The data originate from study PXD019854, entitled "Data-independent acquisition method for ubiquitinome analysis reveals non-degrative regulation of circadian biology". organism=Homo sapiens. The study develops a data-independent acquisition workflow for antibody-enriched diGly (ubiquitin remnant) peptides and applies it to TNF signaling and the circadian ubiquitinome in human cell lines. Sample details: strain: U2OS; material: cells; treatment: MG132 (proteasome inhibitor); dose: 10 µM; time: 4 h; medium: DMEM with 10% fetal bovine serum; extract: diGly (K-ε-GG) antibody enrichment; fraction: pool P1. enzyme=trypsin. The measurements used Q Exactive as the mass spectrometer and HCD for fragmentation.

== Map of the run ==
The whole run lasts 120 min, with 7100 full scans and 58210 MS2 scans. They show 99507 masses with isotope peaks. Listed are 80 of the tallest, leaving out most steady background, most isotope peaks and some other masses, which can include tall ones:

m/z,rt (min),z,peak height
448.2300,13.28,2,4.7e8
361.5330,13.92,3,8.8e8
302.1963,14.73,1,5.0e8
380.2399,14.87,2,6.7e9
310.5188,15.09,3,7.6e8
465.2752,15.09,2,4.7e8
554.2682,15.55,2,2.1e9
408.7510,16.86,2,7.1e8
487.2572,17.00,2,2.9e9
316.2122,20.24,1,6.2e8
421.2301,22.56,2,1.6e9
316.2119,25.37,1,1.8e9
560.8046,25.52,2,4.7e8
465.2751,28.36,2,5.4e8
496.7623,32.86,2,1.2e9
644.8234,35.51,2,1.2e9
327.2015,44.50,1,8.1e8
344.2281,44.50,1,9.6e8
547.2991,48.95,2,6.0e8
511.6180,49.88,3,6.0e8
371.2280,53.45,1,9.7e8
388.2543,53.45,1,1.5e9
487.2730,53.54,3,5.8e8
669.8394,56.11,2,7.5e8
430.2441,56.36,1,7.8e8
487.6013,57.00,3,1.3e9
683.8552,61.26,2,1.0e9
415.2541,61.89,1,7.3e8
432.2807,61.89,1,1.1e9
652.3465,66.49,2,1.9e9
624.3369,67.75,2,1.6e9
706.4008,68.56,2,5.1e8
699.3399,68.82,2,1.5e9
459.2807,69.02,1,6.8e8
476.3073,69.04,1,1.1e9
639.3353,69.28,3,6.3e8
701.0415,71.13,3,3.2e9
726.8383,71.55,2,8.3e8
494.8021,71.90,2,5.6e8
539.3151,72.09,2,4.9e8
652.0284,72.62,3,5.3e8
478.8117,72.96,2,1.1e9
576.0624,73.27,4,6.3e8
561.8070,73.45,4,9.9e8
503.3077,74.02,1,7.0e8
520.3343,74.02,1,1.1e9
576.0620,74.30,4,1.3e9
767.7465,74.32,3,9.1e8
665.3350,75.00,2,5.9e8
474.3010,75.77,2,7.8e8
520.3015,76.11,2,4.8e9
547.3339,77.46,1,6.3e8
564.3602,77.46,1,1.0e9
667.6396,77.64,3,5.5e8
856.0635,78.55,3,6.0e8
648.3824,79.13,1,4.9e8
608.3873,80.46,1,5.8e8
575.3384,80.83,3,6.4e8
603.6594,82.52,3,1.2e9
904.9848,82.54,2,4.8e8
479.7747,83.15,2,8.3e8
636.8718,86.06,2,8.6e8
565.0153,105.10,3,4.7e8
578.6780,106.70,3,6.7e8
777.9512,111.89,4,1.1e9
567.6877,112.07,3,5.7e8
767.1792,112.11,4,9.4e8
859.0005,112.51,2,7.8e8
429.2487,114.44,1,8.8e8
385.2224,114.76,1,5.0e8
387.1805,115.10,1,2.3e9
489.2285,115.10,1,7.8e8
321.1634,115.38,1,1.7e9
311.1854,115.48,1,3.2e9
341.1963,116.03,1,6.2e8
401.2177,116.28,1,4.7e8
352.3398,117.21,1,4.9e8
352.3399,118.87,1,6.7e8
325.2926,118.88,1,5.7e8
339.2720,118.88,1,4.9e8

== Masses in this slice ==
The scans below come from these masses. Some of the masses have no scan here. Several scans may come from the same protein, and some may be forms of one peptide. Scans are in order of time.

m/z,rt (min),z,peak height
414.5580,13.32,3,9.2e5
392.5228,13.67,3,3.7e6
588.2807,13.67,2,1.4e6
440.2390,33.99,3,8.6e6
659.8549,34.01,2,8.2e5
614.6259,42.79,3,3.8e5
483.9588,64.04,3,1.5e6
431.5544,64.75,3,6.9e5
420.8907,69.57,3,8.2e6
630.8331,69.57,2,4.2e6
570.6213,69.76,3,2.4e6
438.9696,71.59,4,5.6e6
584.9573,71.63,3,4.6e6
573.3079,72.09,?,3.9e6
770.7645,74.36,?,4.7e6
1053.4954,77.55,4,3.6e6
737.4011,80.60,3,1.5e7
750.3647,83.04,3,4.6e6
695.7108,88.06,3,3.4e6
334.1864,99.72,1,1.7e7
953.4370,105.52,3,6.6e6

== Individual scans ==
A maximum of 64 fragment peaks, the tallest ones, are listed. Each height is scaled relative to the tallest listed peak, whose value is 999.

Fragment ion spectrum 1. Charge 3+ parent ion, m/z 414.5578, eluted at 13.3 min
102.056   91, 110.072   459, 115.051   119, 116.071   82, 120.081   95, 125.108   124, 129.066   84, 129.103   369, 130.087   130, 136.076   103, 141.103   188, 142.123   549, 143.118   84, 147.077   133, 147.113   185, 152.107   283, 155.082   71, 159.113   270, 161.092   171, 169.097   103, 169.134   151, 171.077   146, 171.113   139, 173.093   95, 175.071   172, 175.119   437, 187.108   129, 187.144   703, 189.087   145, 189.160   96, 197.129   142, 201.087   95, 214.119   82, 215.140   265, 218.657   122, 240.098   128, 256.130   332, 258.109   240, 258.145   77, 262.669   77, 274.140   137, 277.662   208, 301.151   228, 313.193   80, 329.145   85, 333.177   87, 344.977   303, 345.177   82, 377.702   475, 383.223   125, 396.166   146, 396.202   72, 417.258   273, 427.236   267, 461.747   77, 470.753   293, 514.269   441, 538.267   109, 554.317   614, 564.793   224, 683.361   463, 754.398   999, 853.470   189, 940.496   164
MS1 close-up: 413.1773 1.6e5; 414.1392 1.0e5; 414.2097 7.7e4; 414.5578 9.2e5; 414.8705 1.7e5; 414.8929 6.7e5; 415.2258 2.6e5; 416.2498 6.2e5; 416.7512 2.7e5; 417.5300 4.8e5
Best match: LTSSVAEHK[+114.0429]R
Confidence: confident
Labelled peaks:
175.119 → y1
417.258 → y2
554.317 → y3
277.662 → y3++
683.361 → y4
754.398 → y5
377.702 → y5++
853.470 → y6
427.236 → y6++
940.496 → y7
470.753 → y7++
514.269 → y8++
564.793 → y9++
215.140 → b2
333.177 → y4-H2O++
461.747 → y7-H2O++
197.129 → b2-H2O
187.144 → a2
143.118 → int. VA-CO
147.077 → int. SS-CO
159.113 → int. SV-CO
161.092 → int. TS-CO
169.097 → int. SV-H2O
171.077 → int. TS-H2O
171.113 → int. VA
173.093 → int. AE-CO
175.071 → int. SS
187.108 → int. SV
189.087 → int. TS
201.087 → int. AE
256.130 → int. SSV-H2O
258.145 → int. SVA
274.140 → int. SSV
345.177 → int. SSVA
102.056 → imm(E)
110.072 → imm(H)

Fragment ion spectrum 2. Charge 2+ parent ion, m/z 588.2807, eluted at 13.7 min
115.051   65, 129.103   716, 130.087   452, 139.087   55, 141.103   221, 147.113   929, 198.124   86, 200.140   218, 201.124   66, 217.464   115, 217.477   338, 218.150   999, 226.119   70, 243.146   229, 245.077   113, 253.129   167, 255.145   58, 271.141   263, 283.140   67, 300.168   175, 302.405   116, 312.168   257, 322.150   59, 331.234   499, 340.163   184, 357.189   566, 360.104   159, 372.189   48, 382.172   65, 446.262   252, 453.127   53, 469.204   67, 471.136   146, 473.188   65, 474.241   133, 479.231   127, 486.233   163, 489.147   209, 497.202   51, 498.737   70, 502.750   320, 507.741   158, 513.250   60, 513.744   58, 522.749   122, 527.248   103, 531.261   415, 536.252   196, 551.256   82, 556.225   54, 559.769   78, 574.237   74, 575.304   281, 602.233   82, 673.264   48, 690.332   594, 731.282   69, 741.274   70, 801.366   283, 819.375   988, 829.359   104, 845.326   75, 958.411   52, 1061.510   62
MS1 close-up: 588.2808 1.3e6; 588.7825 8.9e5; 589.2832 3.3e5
Best match: NK[+114.0429]EDEDIAK
Confidence: confident
Labelled peaks:
147.113 → y1
218.150 → y2
331.234 → y3
446.262 → y4
575.304 → y5
690.332 → y6
819.375 → y7
1061.510 → y8
531.261 → y8++
357.189 → b2
486.233 → b3
845.326 → b6
958.411 → b7
129.103 → y1-H2O
130.087 → y1-NH3
200.140 → y2-H2O
201.124 → y2-NH3
801.366 → y7-H2O
522.749 → y8-NH3++
340.163 → b2-NH3
469.204 → b3-NH3
245.077 → int. ED
360.104 → int. DED
372.189 → int. K[+114.0429]E
473.188 → int. DEDI
489.147 → int. EDED

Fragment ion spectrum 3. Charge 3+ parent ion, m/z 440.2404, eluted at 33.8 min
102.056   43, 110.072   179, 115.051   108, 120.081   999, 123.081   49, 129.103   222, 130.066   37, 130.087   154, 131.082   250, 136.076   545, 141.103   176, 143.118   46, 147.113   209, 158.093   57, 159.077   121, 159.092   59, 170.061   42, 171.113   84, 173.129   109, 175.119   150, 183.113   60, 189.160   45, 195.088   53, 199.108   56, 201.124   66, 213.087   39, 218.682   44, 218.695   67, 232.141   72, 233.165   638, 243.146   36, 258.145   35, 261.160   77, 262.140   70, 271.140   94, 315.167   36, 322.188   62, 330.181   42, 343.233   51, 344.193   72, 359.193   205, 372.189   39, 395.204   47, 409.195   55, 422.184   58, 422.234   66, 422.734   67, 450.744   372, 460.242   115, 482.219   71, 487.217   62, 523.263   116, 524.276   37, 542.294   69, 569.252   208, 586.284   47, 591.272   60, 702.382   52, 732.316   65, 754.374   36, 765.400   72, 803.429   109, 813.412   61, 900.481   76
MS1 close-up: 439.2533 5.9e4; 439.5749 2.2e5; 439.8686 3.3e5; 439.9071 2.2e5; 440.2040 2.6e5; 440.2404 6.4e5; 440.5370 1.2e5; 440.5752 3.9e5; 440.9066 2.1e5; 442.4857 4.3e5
Best match: FISAPTK[+114.0429]TPDK
Confidence: confident
Labelled peaks:
147.113 → y1
262.140 → y2
359.193 → y3
460.242 → y4
702.382 → y5
803.429 → y6
900.481 → y7
450.744 → y7++
261.160 → b2
129.103 → y1-H2O
130.087 → y1-NH3
330.181 → b3-H2O
233.165 → a2
131.082 → int. SA-CO
159.077 → int. SA
171.113 → int. PT-CO
173.129 → int. IS-CO
183.113 → int. IS-H2O
199.108 → int. PT
201.124 → int. IS
213.087 → int. PD
344.193 → int. TK[+114.0429]
542.294 → int. PTK[+114.0429]T
754.374 → int. PTK[+114.0429]TPD
120.081 → imm(F)

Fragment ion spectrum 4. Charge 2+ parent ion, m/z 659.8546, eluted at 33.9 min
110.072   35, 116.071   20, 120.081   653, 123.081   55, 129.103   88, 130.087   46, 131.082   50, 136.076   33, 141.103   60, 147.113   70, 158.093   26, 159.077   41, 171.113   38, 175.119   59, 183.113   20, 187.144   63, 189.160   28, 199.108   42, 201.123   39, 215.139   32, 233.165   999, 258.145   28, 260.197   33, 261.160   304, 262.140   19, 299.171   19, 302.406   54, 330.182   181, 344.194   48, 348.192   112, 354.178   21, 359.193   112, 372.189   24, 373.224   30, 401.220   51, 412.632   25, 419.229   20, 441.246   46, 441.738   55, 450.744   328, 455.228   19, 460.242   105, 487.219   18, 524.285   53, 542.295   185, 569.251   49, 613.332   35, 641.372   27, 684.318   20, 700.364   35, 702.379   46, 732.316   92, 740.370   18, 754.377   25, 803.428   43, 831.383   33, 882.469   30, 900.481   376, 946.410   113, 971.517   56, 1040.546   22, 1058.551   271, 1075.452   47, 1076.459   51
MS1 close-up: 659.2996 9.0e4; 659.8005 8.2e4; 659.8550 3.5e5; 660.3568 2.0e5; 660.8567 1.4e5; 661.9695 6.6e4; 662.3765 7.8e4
The same neutral mass as scan 3, at another charge and at about the same time. The peaks in common include scan 3's y1, y2, y3, y4, y5, y6, y7 and y7++.
Best match: FISAPTK[+114.0429]TPDK
Confidence: confident
Labelled peaks:
147.113 → y1
262.140 → y2
359.193 → y3
460.242 → y4
702.379 → y5
803.428 → y6
900.481 → y7
450.744 → y7++
971.517 → y8
1058.551 → y9
261.160 → b2
348.192 → b3
419.229 → b4
129.103 → y1-H2O
130.087 → y1-NH3
882.469 → y7-H2O
441.738 → y7-H2O++
330.182 → b3-H2O
401.220 → b4-H2O
1040.546 → b9-NH3
233.165 → a2
131.082 → int. SA-CO
159.077 → int. SA
171.113 → int. PT-CO
183.113 → int. IS-H2O
199.108 → int. PT
201.123 → int. IS
344.194 → int. TK[+114.0429]
441.246 → int. PTK[+114.0429]
542.295 → int. PTK[+114.0429]T
754.377 → int. PTK[+114.0429]TPD
120.081 → imm(F)

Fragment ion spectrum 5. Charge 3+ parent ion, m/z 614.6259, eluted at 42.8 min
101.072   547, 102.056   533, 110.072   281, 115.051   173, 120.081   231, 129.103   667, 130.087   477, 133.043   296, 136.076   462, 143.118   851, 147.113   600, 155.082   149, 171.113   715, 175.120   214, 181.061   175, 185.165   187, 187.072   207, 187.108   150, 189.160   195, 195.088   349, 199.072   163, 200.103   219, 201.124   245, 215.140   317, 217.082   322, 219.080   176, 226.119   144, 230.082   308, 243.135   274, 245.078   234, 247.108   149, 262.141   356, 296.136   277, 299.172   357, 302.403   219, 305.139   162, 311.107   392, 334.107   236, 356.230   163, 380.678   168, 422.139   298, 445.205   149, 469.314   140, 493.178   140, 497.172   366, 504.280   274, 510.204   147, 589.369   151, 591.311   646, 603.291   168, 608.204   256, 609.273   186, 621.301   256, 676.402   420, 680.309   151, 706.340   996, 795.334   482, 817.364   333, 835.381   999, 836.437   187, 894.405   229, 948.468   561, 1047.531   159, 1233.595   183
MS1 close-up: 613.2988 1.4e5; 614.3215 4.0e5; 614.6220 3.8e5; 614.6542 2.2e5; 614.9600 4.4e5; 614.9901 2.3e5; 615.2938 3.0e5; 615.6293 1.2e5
Best match: VAQYM[+15.9949]ADVLEDSK[+114.0429]DK
Confidence: confident
Labelled peaks:
147.113 → y1
262.141 → y2
504.280 → y3
591.311 → y4
706.340 → y5
835.381 → y6
948.468 → y7
1047.531 → y8
1233.595 → y10
171.113 → b2
299.172 → b3
609.273 → b5
680.309 → b6
795.334 → b7
894.405 → b8
129.103 → y1-H2O
130.087 → y1-NH3
817.364 → y6-H2O
445.205 → b4-NH3
143.118 → a2
187.072 → int. AD
200.103 → int. AQ
215.140 → int. LE-CO
217.082 → int. ED-CO
219.080 → int. M[+15.9949]A
243.135 → int. LE
245.078 → int. ED
311.107 → int. YM[+15.9949]
334.107 → int. M[+15.9949]AD
497.172 → int. YM[+15.9949]AD
510.204 → int. AQYM[+15.9949]
101.072 → imm(Q)
102.056 → imm(E)
136.076 → imm(Y)

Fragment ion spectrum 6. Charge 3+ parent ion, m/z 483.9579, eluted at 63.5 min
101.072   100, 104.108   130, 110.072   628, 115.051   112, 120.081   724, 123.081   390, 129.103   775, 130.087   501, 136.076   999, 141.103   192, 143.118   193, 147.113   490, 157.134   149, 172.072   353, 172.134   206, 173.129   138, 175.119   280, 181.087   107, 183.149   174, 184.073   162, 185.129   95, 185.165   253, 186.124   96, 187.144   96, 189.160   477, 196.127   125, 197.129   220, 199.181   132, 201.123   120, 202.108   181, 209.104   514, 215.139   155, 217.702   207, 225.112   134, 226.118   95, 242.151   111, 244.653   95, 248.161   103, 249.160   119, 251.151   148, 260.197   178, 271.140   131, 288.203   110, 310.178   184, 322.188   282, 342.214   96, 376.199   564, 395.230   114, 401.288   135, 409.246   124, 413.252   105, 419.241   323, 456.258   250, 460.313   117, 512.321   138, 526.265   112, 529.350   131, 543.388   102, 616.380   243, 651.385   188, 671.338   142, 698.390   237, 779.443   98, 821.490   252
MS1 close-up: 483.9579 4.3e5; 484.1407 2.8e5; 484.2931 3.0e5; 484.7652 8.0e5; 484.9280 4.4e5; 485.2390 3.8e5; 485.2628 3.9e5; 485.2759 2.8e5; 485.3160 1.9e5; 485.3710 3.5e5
Best match: AHIPPLGLK[+114.0429]VYK
Confidence: confident
Labelled peaks:
147.113 → y1
310.178 → y2
409.246 → y3
651.385 → y4
821.490 → y6
209.104 → b2
322.188 → b3
419.241 → b4
129.103 → y1-H2O
130.087 → y1-NH3
413.252 → int. GLK[+114.0429]
512.321 → int. GLK[+114.0429]V
110.072 → imm(H)
136.076 → imm(Y)

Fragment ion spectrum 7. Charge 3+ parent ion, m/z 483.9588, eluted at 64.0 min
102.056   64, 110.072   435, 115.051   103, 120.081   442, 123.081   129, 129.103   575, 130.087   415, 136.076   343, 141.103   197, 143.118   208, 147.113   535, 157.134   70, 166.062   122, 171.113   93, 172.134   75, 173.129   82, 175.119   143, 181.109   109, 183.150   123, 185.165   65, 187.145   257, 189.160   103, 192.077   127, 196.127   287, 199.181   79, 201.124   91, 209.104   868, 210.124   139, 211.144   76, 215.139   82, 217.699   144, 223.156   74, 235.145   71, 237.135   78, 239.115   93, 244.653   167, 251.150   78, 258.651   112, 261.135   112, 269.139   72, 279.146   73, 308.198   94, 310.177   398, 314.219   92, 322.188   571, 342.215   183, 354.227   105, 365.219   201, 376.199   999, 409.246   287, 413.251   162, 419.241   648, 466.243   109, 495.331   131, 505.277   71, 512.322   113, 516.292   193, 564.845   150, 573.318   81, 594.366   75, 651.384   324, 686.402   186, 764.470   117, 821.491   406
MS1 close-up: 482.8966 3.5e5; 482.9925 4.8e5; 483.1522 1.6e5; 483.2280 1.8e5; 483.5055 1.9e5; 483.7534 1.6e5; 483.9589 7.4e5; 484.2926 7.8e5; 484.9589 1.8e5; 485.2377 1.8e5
Same precursor as scan 6. Recurring here: that scan's b2, b3, b4, y1, y2, y3, y4 and y6.
Best match: AHIPPLGLK[+114.0429]VYK
Confidence: confident
Labelled peaks:
147.113 → y1
310.177 → y2
409.246 → y3
651.384 → y4
764.470 → y5
821.491 → y6
564.845 → y9++
209.104 → b2
322.188 → b3
419.241 → b4
210.124 → b4++
516.292 → b5
258.651 → b5++
686.402 → b7
129.103 → y1-H2O
130.087 → y1-NH3
181.109 → a2
143.118 → int. LG-CO
171.113 → int. LG
183.150 → int. IP-CO
211.144 → int. IP
223.156 → int. HI-CO
251.150 → int. HI
308.198 → int. IPP
314.219 → int. K[+114.0429]V-CO
342.215 → int. K[+114.0429]V
365.219 → int. PPLG
413.251 → int. GLK[+114.0429]
505.277 → int. K[+114.0429]VY
512.322 → int. GLK[+114.0429]V
110.072 → imm(H)
136.076 → imm(Y)

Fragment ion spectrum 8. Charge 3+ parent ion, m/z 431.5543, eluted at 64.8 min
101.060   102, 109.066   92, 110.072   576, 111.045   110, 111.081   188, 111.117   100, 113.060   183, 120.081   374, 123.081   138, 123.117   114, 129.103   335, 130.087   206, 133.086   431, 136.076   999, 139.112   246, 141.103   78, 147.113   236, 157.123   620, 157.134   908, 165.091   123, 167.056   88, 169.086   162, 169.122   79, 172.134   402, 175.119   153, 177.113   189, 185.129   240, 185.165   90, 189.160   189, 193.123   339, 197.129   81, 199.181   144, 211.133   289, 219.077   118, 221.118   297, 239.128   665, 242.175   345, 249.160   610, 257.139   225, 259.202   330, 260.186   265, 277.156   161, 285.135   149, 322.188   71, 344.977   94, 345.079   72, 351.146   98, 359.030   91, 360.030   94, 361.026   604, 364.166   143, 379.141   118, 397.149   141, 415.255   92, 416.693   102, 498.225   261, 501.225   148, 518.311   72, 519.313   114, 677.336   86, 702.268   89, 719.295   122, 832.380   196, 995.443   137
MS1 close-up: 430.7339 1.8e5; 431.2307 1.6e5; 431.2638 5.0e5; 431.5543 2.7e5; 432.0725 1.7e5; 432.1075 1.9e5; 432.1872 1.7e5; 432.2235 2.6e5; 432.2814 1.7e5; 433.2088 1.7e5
Best match: ALIYLW[+31.9898]HGC[+57.0215]K
Confidence: probable
Labelled peaks:
147.113 → y1
364.166 → y3
501.225 → y4
719.295 → y5
832.380 → y6
416.693 → y6++
995.443 → y7
498.225 → y7++
185.129 → b2
129.103 → y1-H2O
130.087 → y1-NH3
702.268 → y5-NH3
157.134 → a2
110.072 → imm(H)
136.076 → imm(Y)

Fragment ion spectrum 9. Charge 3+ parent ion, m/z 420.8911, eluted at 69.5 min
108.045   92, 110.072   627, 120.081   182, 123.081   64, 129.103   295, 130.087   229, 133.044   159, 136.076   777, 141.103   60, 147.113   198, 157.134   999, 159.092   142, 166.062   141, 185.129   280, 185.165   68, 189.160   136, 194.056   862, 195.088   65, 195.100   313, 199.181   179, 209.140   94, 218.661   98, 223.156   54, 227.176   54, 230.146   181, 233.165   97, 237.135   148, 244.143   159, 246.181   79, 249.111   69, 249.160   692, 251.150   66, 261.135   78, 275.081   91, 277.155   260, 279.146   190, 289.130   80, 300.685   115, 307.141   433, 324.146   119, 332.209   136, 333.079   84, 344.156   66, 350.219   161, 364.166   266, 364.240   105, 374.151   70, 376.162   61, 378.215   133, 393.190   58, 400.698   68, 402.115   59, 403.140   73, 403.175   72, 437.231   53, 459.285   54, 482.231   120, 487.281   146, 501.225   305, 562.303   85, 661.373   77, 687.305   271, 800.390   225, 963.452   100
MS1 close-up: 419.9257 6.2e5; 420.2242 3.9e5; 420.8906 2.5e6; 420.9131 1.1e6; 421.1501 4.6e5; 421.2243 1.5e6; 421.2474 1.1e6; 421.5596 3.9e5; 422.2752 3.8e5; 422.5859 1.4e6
Against scan 8, this peptide measures about 31.99 Da lighter. The peaks in common include that scan's b2, y1, y3 and y4. Shifted by that mass, divided by the ion's charge: that scan's y5 to 687.305, y6 to 800.390, y6++ to 400.698, y7 to 963.452, y7++ to 482.231.
Best match: ALIYLWHGC[+57.0215]K
Confidence: confident
Labelled peaks:
147.113 → y1
307.141 → y2
364.166 → y3
501.225 → y4
687.305 → y5
344.156 → y5++
800.390 → y6
400.698 → y6++
963.452 → y7
482.231 → y7++
185.129 → b2
129.103 → y1-H2O
130.087 → y1-NH3
157.134 → a2
195.088 → int. HG
199.181 → int. LI-CO
227.176 → int. LI
249.160 → int. IY-CO
277.155 → int. IY
324.146 → int. WH
437.231 → int. LWH
110.072 → imm(H)
133.044 → imm(C(cam))
136.076 → imm(Y)
159.092 → imm(W)

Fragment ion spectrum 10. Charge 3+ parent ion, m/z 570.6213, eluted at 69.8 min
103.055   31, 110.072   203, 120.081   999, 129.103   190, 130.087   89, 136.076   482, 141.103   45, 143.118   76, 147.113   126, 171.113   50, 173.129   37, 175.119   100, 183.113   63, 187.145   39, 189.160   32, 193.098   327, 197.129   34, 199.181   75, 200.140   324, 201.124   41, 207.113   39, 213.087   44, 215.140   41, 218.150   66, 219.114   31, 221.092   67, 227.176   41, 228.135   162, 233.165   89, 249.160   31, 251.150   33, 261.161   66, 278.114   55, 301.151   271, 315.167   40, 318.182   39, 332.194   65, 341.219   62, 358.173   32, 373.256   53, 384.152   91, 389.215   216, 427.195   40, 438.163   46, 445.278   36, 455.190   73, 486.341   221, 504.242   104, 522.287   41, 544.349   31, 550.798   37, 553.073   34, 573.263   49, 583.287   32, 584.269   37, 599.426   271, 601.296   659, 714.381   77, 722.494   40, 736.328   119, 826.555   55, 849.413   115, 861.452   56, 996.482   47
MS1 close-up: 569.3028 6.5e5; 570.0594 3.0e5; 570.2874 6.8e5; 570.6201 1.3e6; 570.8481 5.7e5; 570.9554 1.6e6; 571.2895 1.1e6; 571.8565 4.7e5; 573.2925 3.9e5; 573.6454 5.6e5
Best match: DK[+114.0429]SGAYLFLPDGNAK
Confidence: confident
Labelled peaks:
147.113 → y1
218.150 → y2
332.194 → y3
389.215 → y4
504.242 → y5
601.296 → y6
301.151 → y6++
714.381 → y7
861.452 → y8
358.173 → b2
573.263 → b5
736.328 → b6
849.413 → b7
996.482 → b8
129.103 → y1-H2O
130.087 → y1-NH3
200.140 → y2-H2O
201.124 → y2-NH3
315.167 → y3-NH3
583.287 → y6-H2O
584.269 → y6-NH3
427.195 → b3-H2O
213.087 → int. PD
233.165 → int. LF-CO
261.161 → int. LF
384.152 → int. PDGN
455.190 → int. PDGNA
120.081 → imm(F)
136.076 → imm(Y)

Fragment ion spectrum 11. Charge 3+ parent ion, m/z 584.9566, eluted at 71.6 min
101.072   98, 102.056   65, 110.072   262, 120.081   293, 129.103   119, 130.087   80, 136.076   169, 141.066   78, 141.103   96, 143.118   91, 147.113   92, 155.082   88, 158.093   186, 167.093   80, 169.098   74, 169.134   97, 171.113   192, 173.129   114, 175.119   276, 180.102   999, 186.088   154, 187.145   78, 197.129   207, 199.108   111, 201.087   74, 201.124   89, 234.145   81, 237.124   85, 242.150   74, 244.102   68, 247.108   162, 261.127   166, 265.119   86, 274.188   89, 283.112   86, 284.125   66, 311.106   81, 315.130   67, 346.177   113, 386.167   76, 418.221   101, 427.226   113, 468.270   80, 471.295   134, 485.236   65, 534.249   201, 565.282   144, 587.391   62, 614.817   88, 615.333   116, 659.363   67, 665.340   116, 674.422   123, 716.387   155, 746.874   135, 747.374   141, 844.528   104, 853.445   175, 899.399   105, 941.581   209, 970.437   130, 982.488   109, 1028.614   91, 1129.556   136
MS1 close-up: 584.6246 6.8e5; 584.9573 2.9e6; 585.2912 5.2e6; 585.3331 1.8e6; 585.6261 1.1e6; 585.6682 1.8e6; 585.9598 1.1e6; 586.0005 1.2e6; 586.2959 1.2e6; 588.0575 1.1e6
Best match: IM[+15.9949]YTVFEHTFH[+57.0215]VR
Confidence: likely
Labelled peaks:
175.119 → y1
274.188 → y2
468.270 → y3
615.333 → y4
716.387 → y5
853.445 → y6
427.226 → y6++
982.488 → y7
1129.556 → y8
565.282 → y8++
614.817 → y9++
665.340 → y10++
746.874 → y11++
261.127 → b2
158.093 → y1-NH3
418.221 → y6-H2O++
197.129 → b2-CH4SO
102.056 → imm(E)
110.072 → imm(H)
120.081 → imm(F)
136.076 → imm(Y)
747.374 → y11++ iso1

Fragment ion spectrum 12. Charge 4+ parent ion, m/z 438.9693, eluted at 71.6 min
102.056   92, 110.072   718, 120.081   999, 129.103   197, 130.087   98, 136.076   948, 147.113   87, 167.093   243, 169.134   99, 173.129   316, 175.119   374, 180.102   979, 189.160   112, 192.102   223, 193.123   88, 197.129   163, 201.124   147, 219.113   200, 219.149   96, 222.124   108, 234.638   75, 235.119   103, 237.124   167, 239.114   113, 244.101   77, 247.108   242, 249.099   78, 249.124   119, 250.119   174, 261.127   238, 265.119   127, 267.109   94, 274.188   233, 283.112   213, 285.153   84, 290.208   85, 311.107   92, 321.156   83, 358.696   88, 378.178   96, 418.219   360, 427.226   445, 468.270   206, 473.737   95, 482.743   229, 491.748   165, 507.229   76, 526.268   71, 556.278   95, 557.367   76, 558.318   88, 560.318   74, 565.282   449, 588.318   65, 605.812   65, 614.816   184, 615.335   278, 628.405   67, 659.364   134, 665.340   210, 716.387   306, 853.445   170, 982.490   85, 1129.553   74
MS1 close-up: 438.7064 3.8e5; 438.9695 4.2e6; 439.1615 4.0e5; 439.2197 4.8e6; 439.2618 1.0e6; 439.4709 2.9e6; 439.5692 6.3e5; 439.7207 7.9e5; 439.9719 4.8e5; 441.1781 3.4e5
Best match: IM[+15.9949]YTVFEHTFH[+57.0215]VR
Confidence: probable
Labelled peaks:
175.119 → y1
274.188 → y2
468.270 → y3
234.638 → y3++
615.335 → y4
716.387 → y5
358.696 → y5++
853.445 → y6
427.226 → y6++
285.153 → y6+++
982.490 → y7
491.748 → y7++
1129.553 → y8
565.282 → y8++
614.816 → y9++
665.340 → y10++
261.127 → b2
418.219 → y6-H2O++
482.743 → y7-H2O++
556.278 → y8-H2O++
605.812 → y9-H2O++
197.129 → b2-CH4SO
507.229 → b4-H2O
173.129 → int. TV-CO
201.124 → int. TV
237.124 → int. YT-CO
239.114 → int. HT
247.108 → int. YT-H2O
249.099 → int. EH-H2O
249.124 → int. TF
265.119 → int. YT
267.109 → int. EH
283.112 → int. M[+15.9949]Y-CO
311.107 → int. M[+15.9949]Y
102.056 → imm(E)
110.072 → imm(H)
120.081 → imm(F)
136.076 → imm(Y)

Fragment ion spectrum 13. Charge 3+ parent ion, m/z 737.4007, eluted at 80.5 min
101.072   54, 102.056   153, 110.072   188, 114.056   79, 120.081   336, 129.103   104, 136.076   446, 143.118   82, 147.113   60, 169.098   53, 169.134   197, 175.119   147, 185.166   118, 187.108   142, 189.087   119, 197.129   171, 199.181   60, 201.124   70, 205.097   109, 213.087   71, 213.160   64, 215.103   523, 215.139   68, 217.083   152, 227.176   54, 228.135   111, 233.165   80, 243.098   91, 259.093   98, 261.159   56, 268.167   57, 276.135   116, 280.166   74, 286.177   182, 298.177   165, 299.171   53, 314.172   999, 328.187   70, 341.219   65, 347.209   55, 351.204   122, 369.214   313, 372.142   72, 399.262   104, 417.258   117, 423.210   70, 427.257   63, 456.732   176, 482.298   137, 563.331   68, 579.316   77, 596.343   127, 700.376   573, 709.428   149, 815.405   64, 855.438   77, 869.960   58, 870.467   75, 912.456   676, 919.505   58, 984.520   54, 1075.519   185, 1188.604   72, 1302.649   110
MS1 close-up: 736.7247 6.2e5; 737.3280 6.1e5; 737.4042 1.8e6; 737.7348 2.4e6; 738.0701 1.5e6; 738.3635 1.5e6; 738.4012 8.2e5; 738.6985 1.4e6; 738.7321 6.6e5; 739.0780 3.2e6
Best match: VDVIPVTAINLYPDGPEK[+114.0429]R
Confidence: confident
Labelled peaks:
175.119 → y1
417.258 → y2
700.376 → y5
815.405 → y6
912.456 → y7
456.732 → y7++
1075.519 → y8
1188.604 → y9
1302.649 → y10
215.103 → b2
314.172 → b3
427.257 → b4
187.108 → a2
286.177 → a3
399.262 → a4
169.134 → int. PV-CO
185.166 → int. VI-CO
197.129 → int. PV
201.124 → int. VT
213.087 → int. PD
213.160 → int. VI
228.135 → int. IN
280.166 → int. PVT-H2O
298.177 → int. PVT
299.171 → int. AIN
328.187 → int. DVI
341.219 → int. INL
369.214 → int. PVTA
482.298 → int. PVTAI
596.343 → int. PVTAIN
102.056 → imm(E)
136.076 → imm(Y)

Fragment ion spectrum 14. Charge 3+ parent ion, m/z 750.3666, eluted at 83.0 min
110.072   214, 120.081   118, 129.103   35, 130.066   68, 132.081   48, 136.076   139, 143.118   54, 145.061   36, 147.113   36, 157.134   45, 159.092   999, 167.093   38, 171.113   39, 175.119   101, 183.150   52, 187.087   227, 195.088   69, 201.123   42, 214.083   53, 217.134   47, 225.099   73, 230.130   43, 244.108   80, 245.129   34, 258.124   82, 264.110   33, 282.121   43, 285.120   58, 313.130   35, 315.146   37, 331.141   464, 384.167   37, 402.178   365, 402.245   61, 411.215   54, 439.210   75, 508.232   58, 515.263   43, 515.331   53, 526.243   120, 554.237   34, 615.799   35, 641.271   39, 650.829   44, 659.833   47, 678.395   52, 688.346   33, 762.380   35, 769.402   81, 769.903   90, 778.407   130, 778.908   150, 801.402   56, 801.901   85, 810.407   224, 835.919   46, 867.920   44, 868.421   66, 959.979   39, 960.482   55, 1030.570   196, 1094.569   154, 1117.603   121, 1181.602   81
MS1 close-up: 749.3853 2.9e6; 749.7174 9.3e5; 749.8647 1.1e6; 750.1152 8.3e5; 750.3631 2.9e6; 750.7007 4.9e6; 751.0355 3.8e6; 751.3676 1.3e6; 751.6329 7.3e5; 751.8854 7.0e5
Best match: SGWAIDPFGHSPTM[+15.9949]AYLLNR
Confidence: confident
Labelled peaks:
175.119 → y1
402.245 → y3
515.331 → y4
678.395 → y5
1094.569 → y9
1181.602 → y10
659.833 → y11++
688.346 → y12++
810.407 → y14++
867.920 → y15++
959.979 → y17++
145.061 → b2
331.141 → b3
402.178 → b4
515.263 → b5
1030.570 → y9-CH4SO
1117.603 → y10-CH4SO
650.829 → y11-H2O++
778.407 → y14-CH4SO++
801.402 → y14-H2O++
835.919 → y15-CH4SO++
313.130 → b3-H2O
384.167 → b4-H2O
167.093 → int. GH-CO
195.088 → int. GH
217.134 → int. PF-CO
225.099 → int. HS
230.130 → int. WA-CO
244.108 → int. GW
245.129 → int. PF
258.124 → int. WA
264.110 → int. GHS-H2O
282.121 → int. GHS
315.146 → int. GWA
439.210 → int. PFGH
526.243 → int. PFGHS
110.072 → imm(H)
120.081 → imm(F)
136.076 → imm(Y)
159.092 → imm(W)
778.908 → y14-CH4SO++ iso1
801.901 → y14-H2O++ iso1
868.421 → y15++ iso1
960.482 → y17++ iso1

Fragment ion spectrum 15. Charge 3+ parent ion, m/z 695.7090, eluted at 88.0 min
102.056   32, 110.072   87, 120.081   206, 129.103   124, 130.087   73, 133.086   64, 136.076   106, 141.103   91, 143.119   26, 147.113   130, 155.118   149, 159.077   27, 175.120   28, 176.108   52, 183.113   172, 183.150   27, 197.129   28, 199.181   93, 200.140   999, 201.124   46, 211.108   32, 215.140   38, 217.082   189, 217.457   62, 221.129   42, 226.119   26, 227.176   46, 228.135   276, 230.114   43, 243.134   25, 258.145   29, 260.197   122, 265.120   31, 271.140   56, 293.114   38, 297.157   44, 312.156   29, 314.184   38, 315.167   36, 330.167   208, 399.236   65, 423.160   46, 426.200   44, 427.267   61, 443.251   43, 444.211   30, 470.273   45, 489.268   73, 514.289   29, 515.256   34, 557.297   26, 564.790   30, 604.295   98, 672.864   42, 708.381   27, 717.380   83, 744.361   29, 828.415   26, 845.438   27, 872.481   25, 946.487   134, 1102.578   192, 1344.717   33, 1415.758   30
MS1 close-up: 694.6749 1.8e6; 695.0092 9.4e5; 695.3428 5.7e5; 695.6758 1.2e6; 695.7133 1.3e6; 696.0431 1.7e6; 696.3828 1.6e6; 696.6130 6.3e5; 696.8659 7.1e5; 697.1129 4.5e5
Best match: NISEIIAK[+114.0429]GVTQIDNDLK
Confidence: confident
Labelled peaks:
147.113 → y1
260.197 → y2
489.268 → y4
604.295 → y5
717.380 → y6
845.438 → y7
946.487 → y8
1102.578 → y10
1344.717 → y11
672.864 → y11++
1415.758 → y12
708.381 → y12++
228.135 → b2
315.167 → b3
444.211 → b4
557.297 → b5
129.103 → y1-H2O
130.087 → y1-NH3
828.415 → y7-NH3
211.108 → b2-NH3
297.157 → b3-H2O
426.200 → b4-H2O
200.140 → a2
183.113 → int. IS-H2O
199.181 → int. II-CO
201.124 → int. IS
215.140 → int. EI-CO
217.082 → int. SE
227.176 → int. II
230.114 → int. TQ
243.134 → int. EI
258.145 → int. GVT
312.156 → int. ISE-H2O
314.184 → int. AK[+114.0429]
330.167 → int. ISE
399.236 → int. K[+114.0429]GV
427.267 → int. IAK[+114.0429]
443.251 → int. ISEI
470.273 → int. AK[+114.0429]GV
102.056 → imm(E)

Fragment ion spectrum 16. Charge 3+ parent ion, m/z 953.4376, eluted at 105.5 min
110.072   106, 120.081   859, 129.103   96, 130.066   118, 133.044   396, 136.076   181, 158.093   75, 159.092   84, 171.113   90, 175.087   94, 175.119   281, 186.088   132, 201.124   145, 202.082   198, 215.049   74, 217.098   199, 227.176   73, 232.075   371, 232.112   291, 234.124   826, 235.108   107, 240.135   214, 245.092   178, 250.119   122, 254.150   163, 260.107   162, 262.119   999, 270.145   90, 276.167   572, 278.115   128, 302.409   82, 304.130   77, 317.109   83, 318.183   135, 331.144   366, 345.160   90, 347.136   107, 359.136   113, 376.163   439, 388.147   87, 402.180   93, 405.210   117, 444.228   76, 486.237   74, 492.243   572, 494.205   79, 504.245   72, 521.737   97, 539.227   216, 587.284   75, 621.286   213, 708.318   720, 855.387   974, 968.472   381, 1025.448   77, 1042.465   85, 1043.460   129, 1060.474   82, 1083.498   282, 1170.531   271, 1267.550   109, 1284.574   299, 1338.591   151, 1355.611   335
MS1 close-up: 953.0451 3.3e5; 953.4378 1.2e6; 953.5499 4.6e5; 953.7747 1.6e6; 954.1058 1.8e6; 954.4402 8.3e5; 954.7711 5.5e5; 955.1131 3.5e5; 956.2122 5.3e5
Best match: NFNYSFSSLIAC[+57.0215]VANSDIFSESETR
Confidence: confident
Labelled peaks:
175.119 → y1
276.167 → y2
405.210 → y3
492.243 → y4
621.286 → y5
708.318 → y6
855.387 → y7
968.472 → y8
1083.498 → y9
1170.531 → y10
1284.574 → y11
1355.611 → y12
262.119 → b2
376.163 → b3
539.227 → b4
1060.474 → b9
158.093 → y1-NH3
1267.550 → y11-NH3
1338.591 → y12-NH3
245.092 → b2-NH3
359.136 → b3-NH3
1042.465 → b9-H2O
1043.460 → b9-NH3
234.124 → a2
171.113 → int. VA
186.088 → int. AN
201.124 → int. SL
202.082 → int. NS
217.098 → int. SF-H2O
227.176 → int. LI
232.075 → int. AC[+57.0215]
232.112 → int. C[+57.0215]V-CO
235.108 → int. SF
250.119 → int. NY-CO
260.107 → int. C[+57.0215]V
278.115 → int. NY
317.109 → int. NSD
331.144 → int. AC[+57.0215]V
345.160 → int. IAC[+57.0215]
388.147 → int. ANSD
402.180 → int. AC[+57.0215]VA
444.228 → int. IAC[+57.0215]V
120.081 → imm(F)
133.044 → imm(C(cam))
136.076 → imm(Y)

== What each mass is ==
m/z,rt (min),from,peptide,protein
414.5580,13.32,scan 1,LTSSVAEHK[+114.0429]R,SVIL
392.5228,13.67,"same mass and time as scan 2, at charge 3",NK[+114.0429]EDEDIAK,STAM2
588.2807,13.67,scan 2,NK[+114.0429]EDEDIAK,STAM2
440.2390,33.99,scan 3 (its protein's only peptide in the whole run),FISAPTK[+114.0429]TPDK,COLGALT1 (rests on one peptide)
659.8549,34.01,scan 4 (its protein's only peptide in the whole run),FISAPTK[+114.0429]TPDK,COLGALT1 (rests on one peptide)
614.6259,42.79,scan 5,VAQYM[+15.9949]ADVLEDSK[+114.0429]DK,ATP6V1C1
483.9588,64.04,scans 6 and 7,AHIPPLGLK[+114.0429]VYK,MAN2A1
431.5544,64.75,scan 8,ALIYLW[+31.9898]HGC[+57.0215]K,SVIL
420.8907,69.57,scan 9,ALIYLWHGC[+57.0215]K,SVIL
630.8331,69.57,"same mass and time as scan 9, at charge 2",ALIYLWHGC[+57.0215]K,SVIL
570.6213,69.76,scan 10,DK[+114.0429]SGAYLFLPDGNAK,MAN2A1
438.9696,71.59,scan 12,IM[+15.9949]YTVFEHTFH[+57.0215]VR,GARS1
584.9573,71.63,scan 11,IM[+15.9949]YTVFEHTFH[+57.0215]VR (uncertain),"GARS1, if the peptide is right"
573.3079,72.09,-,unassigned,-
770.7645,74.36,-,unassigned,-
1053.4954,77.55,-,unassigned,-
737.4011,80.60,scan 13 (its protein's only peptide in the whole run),VDVIPVTAINLYPDGPEK[+114.0429]R,GINM1 (rests on one peptide)
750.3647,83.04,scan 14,SGWAIDPFGHSPTM[+15.9949]AYLLNR,MAN2A1
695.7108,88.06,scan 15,NISEIIAK[+114.0429]GVTQIDNDLK,ATP6V1C1
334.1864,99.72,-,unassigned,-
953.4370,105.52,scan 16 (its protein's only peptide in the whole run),NFNYSFSSLIAC[+57.0215]VANSDIFSESETR,RCAN1 (rests on one peptide)

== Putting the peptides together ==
- Scans 1, 8 and 9: 2 peptides of Supervillin (SVIL, O95425). These scans cover residues 1341-1350 and 1920-1929 of its 2214 residues.
- Scans 5 and 15: 2 peptides of V-type proton ATPase subunit C 1 (ATP6V1C1, P21283). These scans cover residues 72-86 and 120-137 of its 382 residues.
- Scans 6, 7, 10 and 14: 3 peptides of Alpha-mannosidase 2 (MAN2A1, Q16706). These scans cover residues 284-303, 708-719 and 803-817 of its 1144 residues.